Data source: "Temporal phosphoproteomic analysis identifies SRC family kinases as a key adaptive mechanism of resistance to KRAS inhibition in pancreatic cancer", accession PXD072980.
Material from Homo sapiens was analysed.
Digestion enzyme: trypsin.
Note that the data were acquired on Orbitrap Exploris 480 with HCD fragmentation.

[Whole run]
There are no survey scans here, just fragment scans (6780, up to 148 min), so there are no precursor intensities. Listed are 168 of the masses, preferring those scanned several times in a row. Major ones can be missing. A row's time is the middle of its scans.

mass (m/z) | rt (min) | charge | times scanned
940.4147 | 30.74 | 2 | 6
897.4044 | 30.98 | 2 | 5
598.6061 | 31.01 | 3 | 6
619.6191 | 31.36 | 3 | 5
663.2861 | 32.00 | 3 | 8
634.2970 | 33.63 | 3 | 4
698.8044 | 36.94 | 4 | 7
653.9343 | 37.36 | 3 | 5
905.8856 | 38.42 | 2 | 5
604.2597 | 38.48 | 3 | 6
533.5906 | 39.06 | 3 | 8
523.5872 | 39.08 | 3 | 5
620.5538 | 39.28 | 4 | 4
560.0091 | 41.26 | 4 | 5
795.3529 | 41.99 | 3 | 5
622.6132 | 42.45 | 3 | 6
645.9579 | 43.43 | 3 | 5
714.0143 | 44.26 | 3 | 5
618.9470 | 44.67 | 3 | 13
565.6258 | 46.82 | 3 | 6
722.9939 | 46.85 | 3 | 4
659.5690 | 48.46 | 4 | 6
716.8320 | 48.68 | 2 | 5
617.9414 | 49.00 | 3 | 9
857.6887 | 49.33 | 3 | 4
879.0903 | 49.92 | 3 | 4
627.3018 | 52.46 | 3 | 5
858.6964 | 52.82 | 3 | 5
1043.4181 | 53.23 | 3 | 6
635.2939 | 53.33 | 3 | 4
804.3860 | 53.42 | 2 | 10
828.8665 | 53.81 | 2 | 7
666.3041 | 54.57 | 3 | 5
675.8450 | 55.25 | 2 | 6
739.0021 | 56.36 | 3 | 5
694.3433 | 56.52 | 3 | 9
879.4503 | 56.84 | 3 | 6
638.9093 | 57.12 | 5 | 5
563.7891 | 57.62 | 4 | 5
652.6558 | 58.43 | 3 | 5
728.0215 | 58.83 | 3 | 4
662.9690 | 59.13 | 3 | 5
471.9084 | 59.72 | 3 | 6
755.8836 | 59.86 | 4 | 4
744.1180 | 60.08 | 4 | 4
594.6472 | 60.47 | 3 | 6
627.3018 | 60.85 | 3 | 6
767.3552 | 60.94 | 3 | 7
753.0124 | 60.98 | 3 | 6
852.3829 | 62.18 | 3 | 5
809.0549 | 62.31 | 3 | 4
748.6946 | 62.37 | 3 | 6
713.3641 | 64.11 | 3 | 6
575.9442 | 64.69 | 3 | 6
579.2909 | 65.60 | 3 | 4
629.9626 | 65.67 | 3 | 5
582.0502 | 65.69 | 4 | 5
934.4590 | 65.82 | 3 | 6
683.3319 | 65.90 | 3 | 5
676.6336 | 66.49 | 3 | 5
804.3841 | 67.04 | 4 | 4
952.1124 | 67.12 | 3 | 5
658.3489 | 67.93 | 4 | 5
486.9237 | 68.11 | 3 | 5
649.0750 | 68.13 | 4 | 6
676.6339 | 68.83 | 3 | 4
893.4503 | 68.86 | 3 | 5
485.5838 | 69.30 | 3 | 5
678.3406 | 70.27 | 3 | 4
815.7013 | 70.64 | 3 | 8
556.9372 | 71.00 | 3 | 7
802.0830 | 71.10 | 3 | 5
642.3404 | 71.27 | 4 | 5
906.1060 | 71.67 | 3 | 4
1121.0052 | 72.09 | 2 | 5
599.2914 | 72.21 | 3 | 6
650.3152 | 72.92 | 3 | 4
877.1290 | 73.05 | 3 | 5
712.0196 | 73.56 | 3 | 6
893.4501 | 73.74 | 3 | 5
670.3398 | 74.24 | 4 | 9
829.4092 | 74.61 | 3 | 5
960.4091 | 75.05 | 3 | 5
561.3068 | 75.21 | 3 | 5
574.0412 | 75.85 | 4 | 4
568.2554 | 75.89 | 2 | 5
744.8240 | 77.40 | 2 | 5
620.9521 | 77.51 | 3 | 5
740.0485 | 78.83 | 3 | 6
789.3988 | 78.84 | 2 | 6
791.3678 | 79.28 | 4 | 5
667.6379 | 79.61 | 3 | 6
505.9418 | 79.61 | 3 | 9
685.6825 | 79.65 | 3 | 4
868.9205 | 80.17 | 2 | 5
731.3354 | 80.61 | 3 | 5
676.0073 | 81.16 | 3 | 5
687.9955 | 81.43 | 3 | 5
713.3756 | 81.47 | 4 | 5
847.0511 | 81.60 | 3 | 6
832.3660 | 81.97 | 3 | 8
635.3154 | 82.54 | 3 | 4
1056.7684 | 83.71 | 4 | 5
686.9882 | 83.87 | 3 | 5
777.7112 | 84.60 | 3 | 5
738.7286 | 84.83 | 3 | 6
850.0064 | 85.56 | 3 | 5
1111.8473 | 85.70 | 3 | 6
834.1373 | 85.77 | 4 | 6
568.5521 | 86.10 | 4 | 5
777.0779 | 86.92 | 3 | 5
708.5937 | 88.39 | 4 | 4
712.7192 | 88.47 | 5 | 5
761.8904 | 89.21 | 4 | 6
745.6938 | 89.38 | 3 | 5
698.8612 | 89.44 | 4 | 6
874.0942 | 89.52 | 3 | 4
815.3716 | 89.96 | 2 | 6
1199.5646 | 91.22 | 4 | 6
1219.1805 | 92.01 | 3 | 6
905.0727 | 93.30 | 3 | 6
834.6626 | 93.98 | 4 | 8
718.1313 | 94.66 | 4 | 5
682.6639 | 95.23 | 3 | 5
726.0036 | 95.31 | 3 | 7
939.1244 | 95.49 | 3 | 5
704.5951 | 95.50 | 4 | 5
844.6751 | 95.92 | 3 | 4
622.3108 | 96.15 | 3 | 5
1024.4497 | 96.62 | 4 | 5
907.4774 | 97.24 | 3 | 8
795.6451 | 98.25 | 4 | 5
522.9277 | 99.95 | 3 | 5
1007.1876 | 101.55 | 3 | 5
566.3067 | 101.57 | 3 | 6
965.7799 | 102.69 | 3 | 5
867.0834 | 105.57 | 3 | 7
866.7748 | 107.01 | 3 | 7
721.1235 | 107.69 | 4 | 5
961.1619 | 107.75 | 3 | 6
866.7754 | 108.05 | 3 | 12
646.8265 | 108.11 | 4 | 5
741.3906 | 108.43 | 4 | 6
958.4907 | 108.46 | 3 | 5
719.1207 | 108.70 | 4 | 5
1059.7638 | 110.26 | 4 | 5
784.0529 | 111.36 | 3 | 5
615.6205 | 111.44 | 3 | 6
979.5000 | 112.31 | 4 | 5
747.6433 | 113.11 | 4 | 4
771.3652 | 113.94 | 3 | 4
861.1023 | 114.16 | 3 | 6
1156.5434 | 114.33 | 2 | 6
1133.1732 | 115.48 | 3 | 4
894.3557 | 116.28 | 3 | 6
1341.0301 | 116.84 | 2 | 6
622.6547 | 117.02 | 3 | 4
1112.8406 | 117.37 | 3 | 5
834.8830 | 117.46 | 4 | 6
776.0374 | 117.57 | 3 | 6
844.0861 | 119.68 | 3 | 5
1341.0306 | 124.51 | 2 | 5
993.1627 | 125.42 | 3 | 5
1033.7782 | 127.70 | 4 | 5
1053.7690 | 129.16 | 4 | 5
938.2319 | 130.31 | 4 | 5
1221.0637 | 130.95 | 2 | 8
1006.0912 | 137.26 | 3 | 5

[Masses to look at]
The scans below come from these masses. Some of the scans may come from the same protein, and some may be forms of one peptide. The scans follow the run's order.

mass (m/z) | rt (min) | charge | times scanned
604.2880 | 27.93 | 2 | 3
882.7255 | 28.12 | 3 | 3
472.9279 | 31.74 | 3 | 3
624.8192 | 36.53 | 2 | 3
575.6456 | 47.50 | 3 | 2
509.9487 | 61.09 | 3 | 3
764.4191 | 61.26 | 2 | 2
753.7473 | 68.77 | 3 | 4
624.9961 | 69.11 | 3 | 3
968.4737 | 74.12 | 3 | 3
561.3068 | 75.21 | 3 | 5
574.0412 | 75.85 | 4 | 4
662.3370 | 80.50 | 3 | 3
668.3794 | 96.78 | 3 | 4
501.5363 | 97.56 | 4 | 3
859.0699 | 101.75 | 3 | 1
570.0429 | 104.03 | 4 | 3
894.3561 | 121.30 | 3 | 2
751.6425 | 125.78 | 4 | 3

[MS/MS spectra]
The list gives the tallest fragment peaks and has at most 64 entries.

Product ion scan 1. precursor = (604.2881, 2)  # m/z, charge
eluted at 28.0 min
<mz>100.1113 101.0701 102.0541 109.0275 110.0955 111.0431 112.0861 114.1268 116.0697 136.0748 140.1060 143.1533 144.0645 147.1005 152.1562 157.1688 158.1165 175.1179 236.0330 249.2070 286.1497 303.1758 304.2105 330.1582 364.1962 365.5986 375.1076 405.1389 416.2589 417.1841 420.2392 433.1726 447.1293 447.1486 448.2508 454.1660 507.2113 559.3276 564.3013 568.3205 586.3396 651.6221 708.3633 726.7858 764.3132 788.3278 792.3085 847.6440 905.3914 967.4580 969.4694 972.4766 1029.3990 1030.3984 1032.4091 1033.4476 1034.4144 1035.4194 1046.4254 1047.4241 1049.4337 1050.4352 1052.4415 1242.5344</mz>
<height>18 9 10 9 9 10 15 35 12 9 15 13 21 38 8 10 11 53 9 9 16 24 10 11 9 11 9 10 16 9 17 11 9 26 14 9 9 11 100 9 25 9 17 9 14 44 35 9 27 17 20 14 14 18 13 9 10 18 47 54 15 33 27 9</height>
Putative peptide: [+42.0106]-MSSGASASALQR
ID confidence: highly likely, 90%
Matched peaks:
- 101.07: immonium Q
- 112.09: immonium R-NH3
- 175.12: y1
- 286.15: y2-NH3
- 303.18: y2
- 405.14: b4
- 416.26: y3
- 764.31: a9
- 792.31: b9
- 905.39: b10
- 1033.45: b11

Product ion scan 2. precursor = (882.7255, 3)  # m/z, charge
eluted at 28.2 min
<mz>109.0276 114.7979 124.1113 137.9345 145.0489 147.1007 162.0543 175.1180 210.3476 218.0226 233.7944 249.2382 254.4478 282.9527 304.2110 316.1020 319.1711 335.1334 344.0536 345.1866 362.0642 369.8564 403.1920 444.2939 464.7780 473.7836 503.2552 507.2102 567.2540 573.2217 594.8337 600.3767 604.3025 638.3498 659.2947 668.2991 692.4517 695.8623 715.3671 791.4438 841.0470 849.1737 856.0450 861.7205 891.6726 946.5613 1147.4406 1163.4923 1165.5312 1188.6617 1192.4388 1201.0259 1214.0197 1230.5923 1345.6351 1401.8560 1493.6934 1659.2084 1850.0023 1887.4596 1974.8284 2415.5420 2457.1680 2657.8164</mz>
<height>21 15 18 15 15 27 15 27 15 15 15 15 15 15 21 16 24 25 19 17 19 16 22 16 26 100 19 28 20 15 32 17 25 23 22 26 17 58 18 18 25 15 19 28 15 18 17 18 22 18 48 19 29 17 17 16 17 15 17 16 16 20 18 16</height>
Putative peptide: [+304.2071]-RGVITDQNSDGY[+79.9663]C[+57.0215]QTGTM[+15.9949]SR
ID confidence: highly likely, 90%
Matched peaks:
- 175.12: y1
- 345.19: y3-CH4SO
- 464.78: b6-H2O++
- 473.78: b6++
- 503.26: y5-CH4SO
- 567.25: y5
- 594.83: b8++
- 600.38: b3-NH3
- 604.30: y6-CH4SO
- 638.35: b9++
- 668.30: y6
- 695.86: b10++
- 715.37: b11-H2O++
- 946.56: b6
- 1188.66: b8
- 1192.44: y10-CH4SO

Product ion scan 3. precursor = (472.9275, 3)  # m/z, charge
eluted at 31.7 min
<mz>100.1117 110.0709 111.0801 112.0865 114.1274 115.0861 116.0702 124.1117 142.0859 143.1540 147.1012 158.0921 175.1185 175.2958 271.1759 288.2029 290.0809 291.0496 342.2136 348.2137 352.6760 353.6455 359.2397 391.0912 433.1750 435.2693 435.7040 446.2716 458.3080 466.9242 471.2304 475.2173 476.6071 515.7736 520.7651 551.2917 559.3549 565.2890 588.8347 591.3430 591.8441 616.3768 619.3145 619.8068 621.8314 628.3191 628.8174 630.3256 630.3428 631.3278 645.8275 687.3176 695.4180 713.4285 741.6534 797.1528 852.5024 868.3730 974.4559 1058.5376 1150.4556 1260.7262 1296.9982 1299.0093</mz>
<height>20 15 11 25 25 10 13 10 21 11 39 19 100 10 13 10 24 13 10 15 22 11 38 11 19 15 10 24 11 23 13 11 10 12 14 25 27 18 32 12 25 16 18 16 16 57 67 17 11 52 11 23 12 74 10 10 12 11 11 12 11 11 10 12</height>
Putative peptide: [+304.2071]-Y[+79.9663]RPGTVALR
ID confidence: almost certain, 99%
Matched peaks:
- 112.09: immonium R-NH3
- 158.09: y1-NH3
- 175.12: y1
- 271.18: y2-NH3
- 288.20: y2
- 342.21: y3-NH3
- 348.21: y7-H2O++
- 352.68: b2++
- 359.24: y3
- 435.27: y8++
- 458.31: y4
- 466.92: p-H2O+++
- 471.23: b5-H2O++
- 520.77: b6-H2O++
- 559.35: y5
- 565.29: b7++
- 616.38: y6
- 621.83: b8++
- 687.32: b2-NH3
- 695.42: y7-H2O
- 713.43: y7
- 852.50: y8-NH3
- 1058.54: b6

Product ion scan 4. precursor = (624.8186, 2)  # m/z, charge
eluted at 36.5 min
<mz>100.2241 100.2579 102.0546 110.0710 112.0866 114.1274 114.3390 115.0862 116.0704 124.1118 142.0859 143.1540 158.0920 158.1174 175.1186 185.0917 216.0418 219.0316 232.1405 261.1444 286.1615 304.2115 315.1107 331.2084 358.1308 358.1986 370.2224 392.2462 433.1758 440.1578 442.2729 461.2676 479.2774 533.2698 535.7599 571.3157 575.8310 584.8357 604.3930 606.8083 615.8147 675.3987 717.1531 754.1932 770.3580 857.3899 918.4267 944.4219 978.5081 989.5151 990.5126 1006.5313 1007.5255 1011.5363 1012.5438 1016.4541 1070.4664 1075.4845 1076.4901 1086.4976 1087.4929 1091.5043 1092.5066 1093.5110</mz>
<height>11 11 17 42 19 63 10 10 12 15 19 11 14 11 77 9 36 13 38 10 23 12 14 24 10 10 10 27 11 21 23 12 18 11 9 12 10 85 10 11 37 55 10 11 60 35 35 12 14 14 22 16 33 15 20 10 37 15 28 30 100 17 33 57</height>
Putative peptide: [+304.2071]-SSPVY[+79.9663]VGR
ID confidence: almost certain, 99%
Matched peaks:
- 112.09: immonium R-NH3
- 158.09: y1-NH3
- 175.12: y1
- 216.04: immonium Y(ph)
- 232.14: y2
- 331.21: y3
- 392.25: b1
- 440.16: internal PVY[+79.9663]
- 461.27: b2-H2O
- 479.28: b2
- 575.83: p-H3PO4++
- 615.81: p-H2O++
- 675.40: b4
- 770.36: y6
- 857.39: y7
- 918.43: b5

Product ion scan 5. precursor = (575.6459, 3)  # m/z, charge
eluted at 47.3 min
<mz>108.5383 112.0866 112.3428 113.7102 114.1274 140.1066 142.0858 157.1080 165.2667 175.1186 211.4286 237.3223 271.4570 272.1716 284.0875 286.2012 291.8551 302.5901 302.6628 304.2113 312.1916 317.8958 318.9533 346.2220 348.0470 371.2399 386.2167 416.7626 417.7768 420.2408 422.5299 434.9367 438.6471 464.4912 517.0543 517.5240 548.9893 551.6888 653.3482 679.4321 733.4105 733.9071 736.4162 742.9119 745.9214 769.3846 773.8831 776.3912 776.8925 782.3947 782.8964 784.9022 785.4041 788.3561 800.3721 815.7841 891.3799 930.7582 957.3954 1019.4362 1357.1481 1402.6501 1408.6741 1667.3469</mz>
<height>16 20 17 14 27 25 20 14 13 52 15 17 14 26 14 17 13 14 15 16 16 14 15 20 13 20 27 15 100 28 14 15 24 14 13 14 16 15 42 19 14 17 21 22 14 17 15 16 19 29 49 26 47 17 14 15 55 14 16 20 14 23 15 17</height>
Putative peptide: [+304.2071]-DLY[+79.9663]DAGVK[+304.2071]R
ID confidence: almost certain, 99%
Matched peaks:
- 112.09: immonium R-NH3
- 157.11: y1-H2O
- 175.12: y1
- 304.21: y2++
- 417.78: y5++
- 420.24: b1
- 653.35: y8++
- 891.38: b4
- 1019.44: b6

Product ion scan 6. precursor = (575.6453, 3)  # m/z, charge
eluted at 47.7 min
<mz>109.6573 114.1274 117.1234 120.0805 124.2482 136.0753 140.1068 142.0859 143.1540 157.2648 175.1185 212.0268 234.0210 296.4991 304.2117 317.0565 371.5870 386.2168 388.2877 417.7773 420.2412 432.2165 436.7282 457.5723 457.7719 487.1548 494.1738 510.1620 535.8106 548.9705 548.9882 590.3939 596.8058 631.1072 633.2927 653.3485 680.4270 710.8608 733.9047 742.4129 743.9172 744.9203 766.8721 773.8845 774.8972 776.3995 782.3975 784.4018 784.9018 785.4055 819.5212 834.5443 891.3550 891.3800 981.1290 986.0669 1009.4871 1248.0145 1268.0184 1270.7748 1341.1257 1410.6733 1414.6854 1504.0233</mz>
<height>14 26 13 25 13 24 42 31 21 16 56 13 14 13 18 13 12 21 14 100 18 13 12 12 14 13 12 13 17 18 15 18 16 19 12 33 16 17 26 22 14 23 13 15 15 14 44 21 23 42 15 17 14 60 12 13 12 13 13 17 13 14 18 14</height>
The same precursor as scan 5 and at about the same time. Recurring here: scan 5's b1, b4, y1, y2++, y5++ and y8++.
Putative peptide: [+304.2071]-DLY[+79.9663]DAGVK[+304.2071]R
ID confidence: almost certain, 99%
Matched peaks:
- 136.08: immonium Y
- 175.12: y1
- 304.21: y2++
- 417.78: y5++
- 420.24: b1
- 590.39: y2-NH3
- 596.81: y7++
- 653.35: y8++
- 834.54: y5
- 891.38: b4

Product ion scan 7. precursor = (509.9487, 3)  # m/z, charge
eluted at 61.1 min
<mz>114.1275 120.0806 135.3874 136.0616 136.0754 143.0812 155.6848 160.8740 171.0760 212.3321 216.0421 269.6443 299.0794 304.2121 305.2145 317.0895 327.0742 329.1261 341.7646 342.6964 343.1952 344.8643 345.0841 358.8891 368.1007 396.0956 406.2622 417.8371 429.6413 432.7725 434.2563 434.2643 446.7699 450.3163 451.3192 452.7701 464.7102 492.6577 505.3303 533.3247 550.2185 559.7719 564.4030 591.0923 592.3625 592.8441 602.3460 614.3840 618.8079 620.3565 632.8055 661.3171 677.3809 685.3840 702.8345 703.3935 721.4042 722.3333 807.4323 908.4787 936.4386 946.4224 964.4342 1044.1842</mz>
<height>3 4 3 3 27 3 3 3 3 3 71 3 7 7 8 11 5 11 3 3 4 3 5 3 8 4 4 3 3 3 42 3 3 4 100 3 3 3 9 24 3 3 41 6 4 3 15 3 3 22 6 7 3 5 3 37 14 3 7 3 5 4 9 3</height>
Putative peptide: [+304.2071]-EVSTY[+79.9663]IK[+304.2071]
ID confidence: almost certain, 99%
Matched peaks:
- 136.08: immonium Y
- 216.04: immonium Y(ph)
- 305.21: cleaved tag
- 317.09: internal TY[+79.9663]-CO
- 327.07: internal TY[+79.9663]-H2O
- 345.08: internal TY[+79.9663]
- 406.26: a1
- 434.26: b1
- 451.32: y1
- 505.33: a2
- 533.32: b2
- 564.40: y2
- 592.36: a3
- 602.35: b3-H2O
- 620.36: b3
- 703.39: b4-H2O
- 721.40: b4
- 807.43: y3
- 908.48: y4
- 936.44: a5
- 946.42: b5-H2O
- 964.43: b5

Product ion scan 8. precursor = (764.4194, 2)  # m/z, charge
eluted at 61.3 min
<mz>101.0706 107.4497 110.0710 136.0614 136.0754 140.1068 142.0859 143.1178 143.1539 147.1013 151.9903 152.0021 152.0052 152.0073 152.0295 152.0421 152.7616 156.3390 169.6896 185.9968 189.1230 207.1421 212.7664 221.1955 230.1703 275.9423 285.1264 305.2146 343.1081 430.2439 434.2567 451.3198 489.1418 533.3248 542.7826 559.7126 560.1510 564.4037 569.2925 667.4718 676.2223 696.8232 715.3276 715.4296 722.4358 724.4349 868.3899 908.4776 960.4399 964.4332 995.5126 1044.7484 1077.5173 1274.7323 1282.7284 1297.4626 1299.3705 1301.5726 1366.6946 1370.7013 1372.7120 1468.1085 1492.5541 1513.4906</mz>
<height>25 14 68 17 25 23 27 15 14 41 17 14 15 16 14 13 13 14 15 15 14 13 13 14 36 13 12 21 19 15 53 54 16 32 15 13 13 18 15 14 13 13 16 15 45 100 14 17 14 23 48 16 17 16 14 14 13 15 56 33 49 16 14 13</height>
Same neutral mass as scan 7, at another charge and at about the same time. Shared peaks include that scan's b1, b2, b5, y1, y2 and y4.
Putative peptide: [+304.2071]-EVSTY[+79.9663]IK[+304.2071]
ID confidence: almost certain, 98%
Matched peaks:
- 136.08: immonium Y
- 305.21: cleaved tag
- 434.26: b1
- 451.32: y1
- 533.32: b2
- 564.40: y2
- 715.43: p-H3PO4++
- 908.48: y4
- 964.43: b5
- 995.51: y5
- 1077.52: b6

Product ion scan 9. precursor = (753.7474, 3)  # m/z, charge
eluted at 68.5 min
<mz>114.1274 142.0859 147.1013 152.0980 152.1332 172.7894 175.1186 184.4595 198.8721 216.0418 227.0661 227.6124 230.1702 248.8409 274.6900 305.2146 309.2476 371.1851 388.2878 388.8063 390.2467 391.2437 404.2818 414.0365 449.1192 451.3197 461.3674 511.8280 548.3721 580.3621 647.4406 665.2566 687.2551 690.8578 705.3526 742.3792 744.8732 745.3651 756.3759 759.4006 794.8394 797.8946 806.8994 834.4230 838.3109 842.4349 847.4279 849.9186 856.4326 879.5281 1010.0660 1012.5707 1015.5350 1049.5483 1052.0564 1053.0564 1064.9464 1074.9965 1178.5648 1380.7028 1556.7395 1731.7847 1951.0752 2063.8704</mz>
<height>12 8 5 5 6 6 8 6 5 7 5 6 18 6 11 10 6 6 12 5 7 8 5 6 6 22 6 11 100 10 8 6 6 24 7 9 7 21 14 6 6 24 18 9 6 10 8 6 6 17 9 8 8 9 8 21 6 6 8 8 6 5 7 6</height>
Putative peptide: [+304.2071]-VK[+304.2071]GEY[+79.9663]DMTVPK[+304.2071]
ID confidence: almost certain, 99%
Matched peaks:
- 216.04: immonium Y(ph)
- 274.69: y2++
- 305.21: cleaved tag
- 404.28: b1
- 451.32: y1
- 511.83: b4++
- 548.37: y2
- 647.44: y3
- 690.86: b6++
- 756.38: b7++
- 797.89: b8-H2O++
- 806.90: b8++
- 847.43: b9-H2O++
- 856.43: b9++
- 879.53: y5
- 1380.70: b6

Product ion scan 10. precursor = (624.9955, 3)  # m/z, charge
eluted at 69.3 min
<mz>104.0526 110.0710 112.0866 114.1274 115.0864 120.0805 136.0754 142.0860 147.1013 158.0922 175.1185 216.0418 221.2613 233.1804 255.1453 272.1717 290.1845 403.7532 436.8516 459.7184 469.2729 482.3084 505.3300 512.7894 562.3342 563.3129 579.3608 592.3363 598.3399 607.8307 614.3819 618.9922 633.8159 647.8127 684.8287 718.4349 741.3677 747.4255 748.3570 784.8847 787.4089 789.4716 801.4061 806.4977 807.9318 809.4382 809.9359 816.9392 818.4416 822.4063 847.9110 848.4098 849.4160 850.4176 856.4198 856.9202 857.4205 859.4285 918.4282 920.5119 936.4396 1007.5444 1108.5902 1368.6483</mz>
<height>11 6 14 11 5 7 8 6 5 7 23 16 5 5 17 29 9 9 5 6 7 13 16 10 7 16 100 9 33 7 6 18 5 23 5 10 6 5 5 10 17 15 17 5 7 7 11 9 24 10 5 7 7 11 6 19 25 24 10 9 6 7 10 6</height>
Putative peptide: [+304.2071]-SLY[+79.9663]TSMARPPLPR
ID confidence: almost certain, 99%
Matched peaks:
- 104.05: immonium M
- 112.09: immonium R-NH3
- 136.08: immonium Y
- 158.09: y1-NH3
- 175.12: y1
- 216.04: immonium Y(ph)
- 255.15: y2-NH3
- 272.17: y2
- 290.18: y5++
- 403.75: y7++
- 469.27: y8++
- 482.31: y4
- 505.33: b2
- 512.79: y9++
- 562.33: y5-NH3
- 563.31: y10++
- 579.36: y5
- 592.34: p-H3PO4+++
- 618.99: p-H2O+++
- 647.81: b8++
- 684.83: y11++
- 718.43: y6-NH3
- 741.37: y12++
- 748.36: b3
- 789.47: y7-NH3
- 801.41: b11++
- 806.50: y7
- 918.43: b5-H2O
- 920.51: y8-NH3
- 936.44: b5
- 1007.54: y9-NH3
- 1108.59: y10-NH3
- 1368.65: y11

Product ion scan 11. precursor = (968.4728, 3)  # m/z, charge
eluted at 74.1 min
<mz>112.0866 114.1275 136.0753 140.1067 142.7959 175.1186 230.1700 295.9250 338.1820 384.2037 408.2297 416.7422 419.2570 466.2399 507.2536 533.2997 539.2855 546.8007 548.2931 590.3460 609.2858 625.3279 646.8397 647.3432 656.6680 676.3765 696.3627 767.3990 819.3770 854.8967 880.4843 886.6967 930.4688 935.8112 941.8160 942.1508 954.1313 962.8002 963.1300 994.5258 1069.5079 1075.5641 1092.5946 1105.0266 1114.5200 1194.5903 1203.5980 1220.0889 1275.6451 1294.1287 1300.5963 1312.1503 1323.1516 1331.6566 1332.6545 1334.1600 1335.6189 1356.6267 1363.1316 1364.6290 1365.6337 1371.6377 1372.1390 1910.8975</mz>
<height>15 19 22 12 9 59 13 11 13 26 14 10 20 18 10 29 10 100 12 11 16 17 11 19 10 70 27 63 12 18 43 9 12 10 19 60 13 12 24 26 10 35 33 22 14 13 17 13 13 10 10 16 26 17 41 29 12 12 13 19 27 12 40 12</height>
Putative peptide: [+304.2071]-NNYALNTTATY[+79.9663]AEPYRPIQYR
ID confidence: about even, 50%
Alternatives: [+304.2071]-NNYALNTT[+79.9663]ATYAEPYRPIQYR - less likely, 25%; [+304.2071]-NNYALNT[+79.9663]TATYAEPYRPIQYR - less likely, 20%; [+304.2071]-NNYALNTTAT[+79.9663]YAEPYRPIQYR - less likely, 5%
The peaks do not settle the modification site.
Matched peaks (first sequence):
- 112.09: immonium R-NH3
- 136.08: immonium Y
- 175.12: y1
- 338.18: y2
- 408.23: y6-NH3++
- 416.74: y6++
- 419.26: b1
- 466.24: y3
- 533.30: b2
- 546.80: y8++
- 646.84: y10++
- 676.38: y5
- 696.36: b3
- 767.40: b4
- 880.48: b5
- 935.81: p-H3PO4+++
- 962.80: p-NH3+++
- 963.13: p-NH3+++ iso1
- 994.53: b6
- 1075.56: y8-NH3
- 1092.59: y8
- 1114.52: b16++
- 1275.65: y10-NH3
- 1356.63: b20-NH3++

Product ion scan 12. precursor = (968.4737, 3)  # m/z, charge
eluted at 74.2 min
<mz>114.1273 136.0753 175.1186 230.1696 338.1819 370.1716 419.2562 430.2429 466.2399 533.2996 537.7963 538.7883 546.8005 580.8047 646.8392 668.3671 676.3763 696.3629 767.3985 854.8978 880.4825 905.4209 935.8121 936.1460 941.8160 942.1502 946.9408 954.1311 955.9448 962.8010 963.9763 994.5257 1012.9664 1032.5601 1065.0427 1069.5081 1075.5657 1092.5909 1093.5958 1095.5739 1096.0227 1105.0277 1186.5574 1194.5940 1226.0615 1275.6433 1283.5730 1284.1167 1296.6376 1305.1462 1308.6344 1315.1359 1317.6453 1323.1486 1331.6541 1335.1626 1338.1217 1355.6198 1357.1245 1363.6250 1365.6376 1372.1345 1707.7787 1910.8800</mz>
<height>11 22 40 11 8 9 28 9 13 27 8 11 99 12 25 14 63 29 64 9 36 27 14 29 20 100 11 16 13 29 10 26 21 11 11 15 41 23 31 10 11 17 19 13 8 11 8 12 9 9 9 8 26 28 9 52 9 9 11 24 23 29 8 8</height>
Putative peptide: [+304.2071]-NNYALNTTATY[+79.9663]AEPYRPIQYR
ID confidence: more likely than not, 70%
Alternatives: [+304.2071]-NNYALNTT[+79.9663]ATYAEPYRPIQYR - less likely, 15%; [+304.2071]-NNYALNTTAT[+79.9663]YAEPYRPIQYR - less likely, 15%
The peaks do not settle the modification site.
Matched peaks (first sequence):
- 136.08: immonium Y
- 175.12: y1
- 338.18: y2
- 419.26: b1
- 466.24: y3
- 533.30: b2
- 546.80: y8++
- 646.84: y10++
- 668.37: a3
- 676.38: y5
- 696.36: b3
- 767.40: b4
- 880.48: b5
- 935.81: p-H3PO4+++
- 936.15: p-H3PO4+++ iso1
- 962.80: p-NH3+++
- 994.53: b6
- 1075.57: y8-NH3
- 1092.59: y8
- 1095.57: b7
- 1275.64: y10-NH3
- 1707.78: y13

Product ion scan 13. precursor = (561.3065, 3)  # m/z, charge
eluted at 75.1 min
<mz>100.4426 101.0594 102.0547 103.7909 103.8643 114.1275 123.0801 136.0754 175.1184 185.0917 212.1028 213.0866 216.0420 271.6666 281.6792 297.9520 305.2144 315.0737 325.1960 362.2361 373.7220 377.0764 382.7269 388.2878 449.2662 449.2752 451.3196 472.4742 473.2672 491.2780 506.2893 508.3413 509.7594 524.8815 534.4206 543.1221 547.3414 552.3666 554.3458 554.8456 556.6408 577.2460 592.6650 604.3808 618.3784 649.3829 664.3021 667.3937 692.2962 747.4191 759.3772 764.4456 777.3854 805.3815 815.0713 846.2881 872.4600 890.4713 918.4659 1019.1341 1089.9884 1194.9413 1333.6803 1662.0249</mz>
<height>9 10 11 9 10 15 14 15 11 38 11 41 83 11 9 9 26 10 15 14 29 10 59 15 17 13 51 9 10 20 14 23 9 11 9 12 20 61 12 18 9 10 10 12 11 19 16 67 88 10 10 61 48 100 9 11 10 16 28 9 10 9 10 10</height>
Putative peptide: [+304.2071]-SGY[+79.9663]LLPDTK[+304.2071]
ID confidence: almost certain, 98%
Matched peaks:
- 136.08: immonium Y
- 185.09: internal PD-CO
- 213.09: internal PD
- 216.04: immonium Y(ph)
- 305.21: cleaved tag
- 325.20: y3-H2O++
- 373.72: y4-H2O++
- 382.73: y4++
- 449.27: b2
- 451.32: y1
- 552.37: y2
- 649.38: y3-H2O
- 664.30: a3
- 667.39: y3
- 692.30: b3
- 747.42: y4-NH3
- 764.45: y4
- 777.39: a4
- 805.38: b4
- 890.47: a5
- 918.47: b5

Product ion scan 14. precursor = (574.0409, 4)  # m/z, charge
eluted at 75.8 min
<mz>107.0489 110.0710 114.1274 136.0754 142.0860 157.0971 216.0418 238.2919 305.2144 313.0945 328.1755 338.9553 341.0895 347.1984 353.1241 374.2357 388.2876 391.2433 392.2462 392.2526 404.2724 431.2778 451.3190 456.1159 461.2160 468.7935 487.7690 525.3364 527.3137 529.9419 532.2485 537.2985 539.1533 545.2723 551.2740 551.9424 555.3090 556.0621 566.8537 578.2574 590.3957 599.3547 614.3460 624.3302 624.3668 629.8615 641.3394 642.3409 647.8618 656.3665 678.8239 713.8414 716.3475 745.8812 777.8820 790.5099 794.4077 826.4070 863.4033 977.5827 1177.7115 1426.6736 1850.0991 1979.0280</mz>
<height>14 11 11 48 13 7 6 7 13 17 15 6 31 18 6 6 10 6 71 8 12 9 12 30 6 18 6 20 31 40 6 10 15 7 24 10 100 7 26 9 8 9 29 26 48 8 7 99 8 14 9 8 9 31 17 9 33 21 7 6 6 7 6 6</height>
Putative peptide: [+304.2071]-SYSPY[+79.9663]DM[+15.9949]LESIRK[+304.2071]
ID confidence: almost certain, 99%
Matched peaks:
- 136.08: immonium Y
- 216.04: immonium Y(ph)
- 305.21: cleaved tag
- 313.09: internal PY[+79.9663]-CO
- 341.09: internal PY[+79.9663]
- 392.25: b1
- 404.27: y4++
- 451.32: y1
- 456.12: internal PY[+79.9663]D
- 468.79: y5++
- 525.34: y6++
- 527.31: a2
- 537.30: b2-H2O
- 551.27: y10+++
- 555.31: b2
- 590.40: y2-NH3
- 614.35: a3
- 624.33: b3-H2O
- 624.37: y8-CH4SO++
- 642.34: b3
- 656.37: y8++
- 745.88: y9-CH4SO++
- 777.88: y9++
- 790.51: y4-NH3
- 794.41: y10-CH4SO++
- 826.41: y10++

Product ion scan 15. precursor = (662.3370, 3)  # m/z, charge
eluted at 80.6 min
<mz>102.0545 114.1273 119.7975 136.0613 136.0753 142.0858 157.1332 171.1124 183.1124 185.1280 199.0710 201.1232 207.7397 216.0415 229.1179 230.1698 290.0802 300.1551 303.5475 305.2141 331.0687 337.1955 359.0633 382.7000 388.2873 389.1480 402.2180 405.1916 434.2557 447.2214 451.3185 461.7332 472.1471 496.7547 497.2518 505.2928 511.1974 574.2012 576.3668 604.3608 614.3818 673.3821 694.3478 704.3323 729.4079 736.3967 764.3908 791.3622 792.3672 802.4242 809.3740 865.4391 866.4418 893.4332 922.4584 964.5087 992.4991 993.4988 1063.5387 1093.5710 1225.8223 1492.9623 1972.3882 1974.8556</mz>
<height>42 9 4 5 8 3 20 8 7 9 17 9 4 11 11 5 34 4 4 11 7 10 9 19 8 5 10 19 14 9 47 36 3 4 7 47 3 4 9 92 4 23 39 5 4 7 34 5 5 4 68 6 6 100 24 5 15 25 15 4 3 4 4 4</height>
Putative peptide: [+304.2071]-EAVC[+57.0215]EVALDY[+79.9663]K[+304.2071]
ID confidence: almost certain, 99%
Matched peaks:
- 102.05: immonium E
- 136.08: immonium Y
- 157.13: internal AL-CO
- 171.11: internal AV
- 185.13: internal AL
- 201.12: internal EV-CO
- 216.04: immonium Y(ph)
- 229.12: internal EV
- 290.08: internal C[+57.0215]E
- 300.16: internal EVA
- 305.21: cleaved tag
- 331.07: internal DY[+79.9663]-CO
- 359.06: internal DY[+79.9663]
- 389.15: internal VC[+57.0215]E
- 405.19: y3++
- 434.26: b1
- 451.32: y1
- 461.73: y4++
- 472.15: internal LDY[+79.9663]
- 497.25: y5++
- 505.29: b2
- 576.37: a3
- 604.36: b3
- 694.35: y2
- 736.40: a4
- 764.39: b4
- 791.36: y3-H2O
- 809.37: y3
- 865.44: a5
- 866.44: a5 iso1
- 893.43: b5
- 922.46: y4
- 964.51: a6
- 992.50: b6
- 993.50: y5
- 1063.54: b7

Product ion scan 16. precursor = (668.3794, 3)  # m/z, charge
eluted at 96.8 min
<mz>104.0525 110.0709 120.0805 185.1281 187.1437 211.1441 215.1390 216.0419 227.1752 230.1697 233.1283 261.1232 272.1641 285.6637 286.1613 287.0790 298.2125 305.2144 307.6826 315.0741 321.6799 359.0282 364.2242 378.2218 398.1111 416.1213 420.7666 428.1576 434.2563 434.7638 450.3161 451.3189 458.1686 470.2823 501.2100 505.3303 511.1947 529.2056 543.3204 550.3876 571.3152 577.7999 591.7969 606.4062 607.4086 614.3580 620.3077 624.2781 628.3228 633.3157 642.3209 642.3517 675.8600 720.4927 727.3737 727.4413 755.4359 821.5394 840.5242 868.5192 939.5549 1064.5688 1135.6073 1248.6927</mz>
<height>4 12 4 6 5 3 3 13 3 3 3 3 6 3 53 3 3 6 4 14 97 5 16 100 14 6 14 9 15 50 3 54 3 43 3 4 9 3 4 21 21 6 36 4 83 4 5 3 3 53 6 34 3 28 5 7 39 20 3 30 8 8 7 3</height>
Putative peptide: [+304.2071]-EHALLAY[+79.9663]TLGVK[+304.2071]
ID confidence: almost certain, 99%
Matched peaks:
- 110.07: immonium H
- 185.13: internal AL
- 187.14: internal TL-CO
- 215.14: internal TL
- 216.04: immonium Y(ph)
- 227.18: internal LL
- 286.16: b2++
- 287.08: internal AY[+79.9663]-CO
- 298.21: internal ALL
- 305.21: cleaved tag
- 315.07: internal AY[+79.9663]
- 321.68: b3++
- 378.22: b4++
- 398.11: internal AY[+79.9663]T-H2O
- 416.12: internal AY[+79.9663]T
- 428.16: internal LAY[+79.9663]
- 434.26: b1
- 434.76: b5++
- 451.32: y1
- 458.17: internal Y[+79.9663]TL
- 470.28: b6++
- 529.21: internal LAY[+79.9663]T
- 543.32: a2
- 550.39: y2
- 571.32: b2
- 591.80: b7++
- 607.41: y3
- 614.36: a3
- 633.32: b8-H2O++
- 642.32: b8++
- 642.35: b3
- 720.49: y4
- 727.37: b10++
- 727.44: a4
- 755.44: b4
- 821.54: y5
- 840.52: a5
- 868.52: b5
- 939.55: b6
- 1064.57: y6
- 1135.61: y7
- 1248.69: y8

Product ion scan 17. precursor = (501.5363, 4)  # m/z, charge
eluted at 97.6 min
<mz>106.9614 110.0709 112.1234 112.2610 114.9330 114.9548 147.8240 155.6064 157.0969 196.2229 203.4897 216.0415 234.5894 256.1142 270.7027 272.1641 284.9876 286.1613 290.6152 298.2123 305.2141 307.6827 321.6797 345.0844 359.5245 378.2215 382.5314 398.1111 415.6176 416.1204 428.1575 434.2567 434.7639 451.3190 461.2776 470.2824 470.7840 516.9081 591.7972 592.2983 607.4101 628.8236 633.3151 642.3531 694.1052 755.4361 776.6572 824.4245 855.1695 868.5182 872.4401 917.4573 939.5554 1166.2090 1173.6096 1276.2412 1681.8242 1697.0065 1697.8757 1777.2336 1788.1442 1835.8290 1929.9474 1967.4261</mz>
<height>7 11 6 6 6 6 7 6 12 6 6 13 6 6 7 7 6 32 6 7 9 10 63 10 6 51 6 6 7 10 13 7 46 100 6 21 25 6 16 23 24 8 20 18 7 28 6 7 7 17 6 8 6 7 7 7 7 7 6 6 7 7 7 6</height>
The same neutral mass as scan 16, in a different charge state. Shared peaks include that scan's b4++, b5, b5++, b6, b6++, b7++, y1 and y3.
Putative peptide: [+304.2071]-EHALLAY[+79.9663]TLGVK[+304.2071]
ID confidence: highly likely, 95%
Matched peaks:
- 110.07: immonium H
- 157.10: internal GV
- 216.04: immonium Y(ph)
- 286.16: b2++
- 298.21: internal ALL
- 305.21: cleaved tag
- 321.68: b3++
- 345.08: internal Y[+79.9663]T
- 378.22: b4++
- 398.11: internal AY[+79.9663]T-H2O
- 416.12: internal AY[+79.9663]T
- 428.16: internal LAY[+79.9663]
- 434.26: b1
- 434.76: b5++
- 451.32: y1
- 461.28: b6-H2O++
- 470.28: b6++
- 470.78: b6++ iso1
- 591.80: b7++
- 607.41: y3
- 633.32: b8-H2O++
- 642.35: b3
- 755.44: b4
- 868.52: b5
- 939.56: b6

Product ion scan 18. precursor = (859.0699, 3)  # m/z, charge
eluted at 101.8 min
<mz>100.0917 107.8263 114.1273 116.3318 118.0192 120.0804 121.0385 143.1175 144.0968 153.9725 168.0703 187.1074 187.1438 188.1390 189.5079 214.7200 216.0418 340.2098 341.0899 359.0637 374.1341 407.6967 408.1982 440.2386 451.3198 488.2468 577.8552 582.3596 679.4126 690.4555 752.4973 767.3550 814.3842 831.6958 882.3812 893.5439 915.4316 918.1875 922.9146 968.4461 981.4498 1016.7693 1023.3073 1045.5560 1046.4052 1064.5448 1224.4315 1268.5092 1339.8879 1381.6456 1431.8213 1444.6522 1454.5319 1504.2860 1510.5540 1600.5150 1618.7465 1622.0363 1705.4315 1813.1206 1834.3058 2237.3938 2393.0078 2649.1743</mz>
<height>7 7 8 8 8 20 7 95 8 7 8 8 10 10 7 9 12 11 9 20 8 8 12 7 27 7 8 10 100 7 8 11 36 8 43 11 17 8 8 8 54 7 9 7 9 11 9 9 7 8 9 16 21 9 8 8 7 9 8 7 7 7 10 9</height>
Putative peptide: [+304.2071]-MDSEDVY[+79.9663]DDVETIPMK[+304.2071]
ID confidence: almost certain, 99%
Matched peaks:
- 216.04: immonium Y(ph)
- 340.21: y3++
- 451.32: y1
- 582.36: y2
- 679.41: y3
- 767.36: b4
- 882.38: b5
- 893.54: y5
- 981.45: b6
- 1454.53: b9

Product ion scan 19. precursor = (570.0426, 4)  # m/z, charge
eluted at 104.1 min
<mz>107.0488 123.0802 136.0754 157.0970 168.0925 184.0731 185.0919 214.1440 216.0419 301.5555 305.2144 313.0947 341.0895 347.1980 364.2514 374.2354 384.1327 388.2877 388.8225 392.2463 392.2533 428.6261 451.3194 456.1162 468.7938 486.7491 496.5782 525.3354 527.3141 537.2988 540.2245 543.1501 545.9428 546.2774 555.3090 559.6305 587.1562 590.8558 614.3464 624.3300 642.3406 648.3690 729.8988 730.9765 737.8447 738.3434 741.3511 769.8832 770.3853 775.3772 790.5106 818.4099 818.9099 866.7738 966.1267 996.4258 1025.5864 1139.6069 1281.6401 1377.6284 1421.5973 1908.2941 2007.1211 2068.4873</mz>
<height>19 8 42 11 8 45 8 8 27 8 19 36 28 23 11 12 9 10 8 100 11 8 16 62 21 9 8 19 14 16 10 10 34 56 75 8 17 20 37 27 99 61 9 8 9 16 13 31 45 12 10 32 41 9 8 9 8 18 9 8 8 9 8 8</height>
Compared with scan 14, this peptide measures about 15.99 Da lighter. The peaks in common include scan 14's b1, b2, b3, y1, y5++ and y6++. Moved by the same mass, divided by the ion's charge: that scan's y8++ to 648.37, y9++ to 769.88, y10++ to 818.41, y10+++ to 545.94.
Putative peptide: [+304.2071]-SYSPY[+79.9663]DMLESIRK[+304.2071]
ID confidence: almost certain, 99%
Matched peaks:
- 136.08: immonium Y
- 157.10: internal SP-CO
- 185.09: internal SP
- 216.04: immonium Y(ph)
- 305.21: cleaved tag
- 313.09: internal PY[+79.9663]-CO
- 341.09: internal PY[+79.9663]
- 364.25: a1
- 392.25: b1
- 451.32: y1
- 456.12: internal PY[+79.9663]D
- 468.79: y5++
- 525.34: y6++
- 527.31: a2
- 537.30: b2-H2O
- 543.15: internal SPY[+79.9663]D
- 545.94: y10+++
- 546.28: y10+++ iso1
- 555.31: b2
- 587.16: internal PY[+79.9663]DM
- 590.86: y7++
- 614.35: a3
- 624.33: b3-H2O
- 642.34: b3
- 648.37: y8++
- 769.88: y9++
- 770.39: y9++ iso1
- 790.51: y4-NH3
- 818.41: y10++
- 818.91: y10++ iso1

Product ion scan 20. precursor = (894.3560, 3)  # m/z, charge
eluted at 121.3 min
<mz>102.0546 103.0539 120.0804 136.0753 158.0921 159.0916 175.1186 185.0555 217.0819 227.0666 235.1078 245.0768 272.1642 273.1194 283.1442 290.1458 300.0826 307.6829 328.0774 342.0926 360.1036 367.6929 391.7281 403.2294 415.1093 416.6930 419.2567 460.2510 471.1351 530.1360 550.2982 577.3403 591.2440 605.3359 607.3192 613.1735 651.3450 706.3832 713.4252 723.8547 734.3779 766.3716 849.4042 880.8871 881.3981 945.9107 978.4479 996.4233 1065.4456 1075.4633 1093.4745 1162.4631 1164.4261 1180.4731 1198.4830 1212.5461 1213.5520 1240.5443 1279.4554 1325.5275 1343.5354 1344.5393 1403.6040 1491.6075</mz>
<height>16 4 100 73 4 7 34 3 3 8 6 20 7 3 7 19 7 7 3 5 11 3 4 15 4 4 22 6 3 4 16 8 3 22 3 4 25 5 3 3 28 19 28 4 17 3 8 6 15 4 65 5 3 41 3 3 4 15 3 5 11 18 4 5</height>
Putative peptide: [+304.2071]-NWEDEDFYDS[+79.9663]DDDTFLDR
ID confidence: almost certain, 99%
Matched peaks:
- 102.05: immonium E
- 120.08: immonium F
- 136.08: immonium Y
- 158.09: y1-NH3
- 159.09: immonium W
- 175.12: y1
- 217.08: internal DT
- 227.07: internal ED-H2O
- 245.08: internal ED
- 273.12: y2-NH3
- 290.15: y2
- 342.09: internal DED-H2O
- 360.10: internal DED
- 403.23: y3
- 419.26: b1
- 550.30: y4
- 577.34: a2
- 605.34: b2
- 651.35: y5
- 706.38: a3
- 734.38: b3
- 766.37: y6
- 849.40: b4
- 881.40: y7
- 978.45: b5
- 996.42: y8
- 1065.45: y9-H3PO4
- 1075.46: b6-H2O
- 1093.47: b6
- 1180.47: y10-H3PO4
- 1212.55: a7
- 1213.55: a7 iso1
- 1240.54: b7
- 1343.54: y11-H3PO4
- 1403.60: b8

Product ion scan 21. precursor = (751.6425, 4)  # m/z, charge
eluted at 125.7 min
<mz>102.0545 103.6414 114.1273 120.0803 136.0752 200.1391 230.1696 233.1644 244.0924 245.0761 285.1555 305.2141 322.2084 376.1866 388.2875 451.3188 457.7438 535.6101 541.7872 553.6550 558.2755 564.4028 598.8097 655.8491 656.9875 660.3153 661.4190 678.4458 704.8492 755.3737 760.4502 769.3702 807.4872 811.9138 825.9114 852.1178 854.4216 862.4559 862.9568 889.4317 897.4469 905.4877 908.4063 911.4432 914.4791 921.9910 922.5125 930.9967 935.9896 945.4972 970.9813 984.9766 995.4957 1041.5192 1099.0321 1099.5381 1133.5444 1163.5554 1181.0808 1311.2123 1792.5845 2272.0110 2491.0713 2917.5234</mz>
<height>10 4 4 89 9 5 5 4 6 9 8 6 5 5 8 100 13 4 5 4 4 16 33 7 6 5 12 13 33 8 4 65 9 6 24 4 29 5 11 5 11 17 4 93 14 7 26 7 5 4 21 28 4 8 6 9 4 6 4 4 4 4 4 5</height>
Putative peptide: [+304.2071]-Y[+79.9663]LPRPANPDEIGNFIDENLK[+304.2071]
ID confidence: almost certain, 99%
Matched peaks:
- 102.05: immonium E
- 120.08: immonium F
- 136.08: immonium Y
- 244.09: internal EN
- 245.08: internal DE
- 285.16: internal IGN
- 305.21: cleaved tag
- 376.19: internal FID
- 451.32: y1
- 457.74: b4++
- 541.79: b6++
- 564.40: y2
- 598.81: b7++
- 661.42: y3-NH3
- 678.45: y3
- 704.85: b9++
- 769.37: b10++
- 807.49: y4
- 825.91: b11++
- 854.42: b12++
- 897.45: b4-NH3
- 905.49: y5-NH3
- 911.44: b13++
- 914.48: b4
- 922.51: y5
- 984.98: b14++
- 1041.52: b15++
- 1099.03: b16++
- 1099.54: b16++ iso1
- 1163.56: b17++

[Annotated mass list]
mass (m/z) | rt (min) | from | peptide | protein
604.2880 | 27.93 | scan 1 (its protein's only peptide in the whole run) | [+42.0106]-MSSGASASALQR | GNG10 (rests on one peptide)
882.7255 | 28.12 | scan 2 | [+304.2071]-RGVITDQNSDGY[+79.9663]C[+57.0215]QTGTM[+15.9949]SR | DSP
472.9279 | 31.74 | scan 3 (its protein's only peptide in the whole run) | [+304.2071]-Y[+79.9663]RPGTVALR | H3-3A (or a close relative) (rests on one peptide)
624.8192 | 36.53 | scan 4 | [+304.2071]-SSPVY[+79.9663]VGR | TGM2
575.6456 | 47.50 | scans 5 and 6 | [+304.2071]-DLY[+79.9663]DAGVK[+304.2071]R | ANXA2 (or a close relative)
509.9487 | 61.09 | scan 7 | [+304.2071]-EVSTY[+79.9663]IK[+304.2071] | EEF1A1 (or a close relative)
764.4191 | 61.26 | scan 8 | [+304.2071]-EVSTY[+79.9663]IK[+304.2071] | EEF1A1 (or a close relative)
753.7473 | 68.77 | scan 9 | [+304.2071]-VK[+304.2071]GEY[+79.9663]DMTVPK[+304.2071] | AHNAK
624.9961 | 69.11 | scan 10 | [+304.2071]-SLY[+79.9663]TSMARPPLPR | MYO1E
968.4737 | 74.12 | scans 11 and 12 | [+304.2071]-NNYALNTTATY[+79.9663]AEPYRPIQYR (site uncertain) | PKP4
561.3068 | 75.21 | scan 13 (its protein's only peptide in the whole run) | [+304.2071]-SGY[+79.9663]LLPDTK[+304.2071] | HSP90B1 (rests on one peptide)
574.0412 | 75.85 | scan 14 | [+304.2071]-SYSPY[+79.9663]DM[+15.9949]LESIRK[+304.2071] | ANXA2 (or a close relative)
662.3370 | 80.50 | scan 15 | [+304.2071]-EAVC[+57.0215]EVALDY[+79.9663]K[+304.2071] | SPTBN1
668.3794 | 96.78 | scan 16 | [+304.2071]-EHALLAY[+79.9663]TLGVK[+304.2071] | EEF1A1 (or a close relative)
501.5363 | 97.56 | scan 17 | [+304.2071]-EHALLAY[+79.9663]TLGVK[+304.2071] | EEF1A1 (or a close relative)
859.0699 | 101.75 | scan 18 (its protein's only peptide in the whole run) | [+304.2071]-MDSEDVY[+79.9663]DDVETIPMK[+304.2071] | PROM1 (rests on one peptide)
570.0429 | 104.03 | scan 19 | [+304.2071]-SYSPY[+79.9663]DMLESIRK[+304.2071] | ANXA2 (or a close relative)
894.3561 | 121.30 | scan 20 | [+304.2071]-NWEDEDFYDS[+79.9663]DDDTFLDR | SLC4A1AP
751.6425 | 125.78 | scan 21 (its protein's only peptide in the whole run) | [+304.2071]-Y[+79.9663]LPRPANPDEIGNFIDENLK[+304.2071] | CDH1 (rests on one peptide)

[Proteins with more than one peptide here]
- Scans 5, 6, 14 and 19: 2 peptides of Annexin A2 (ANXA2, P07355). These scans cover residues 197-205 and 234-246 of its 339 residues. Each could also come from a close relative.
- Scans 7, 8, 16 and 17: 2 peptides of Elongation factor 1-alpha 1 (EEF1A1, P68104). These scans cover residues 135-146 and 173-179 of its 462 residues. Each could also come from a close relative.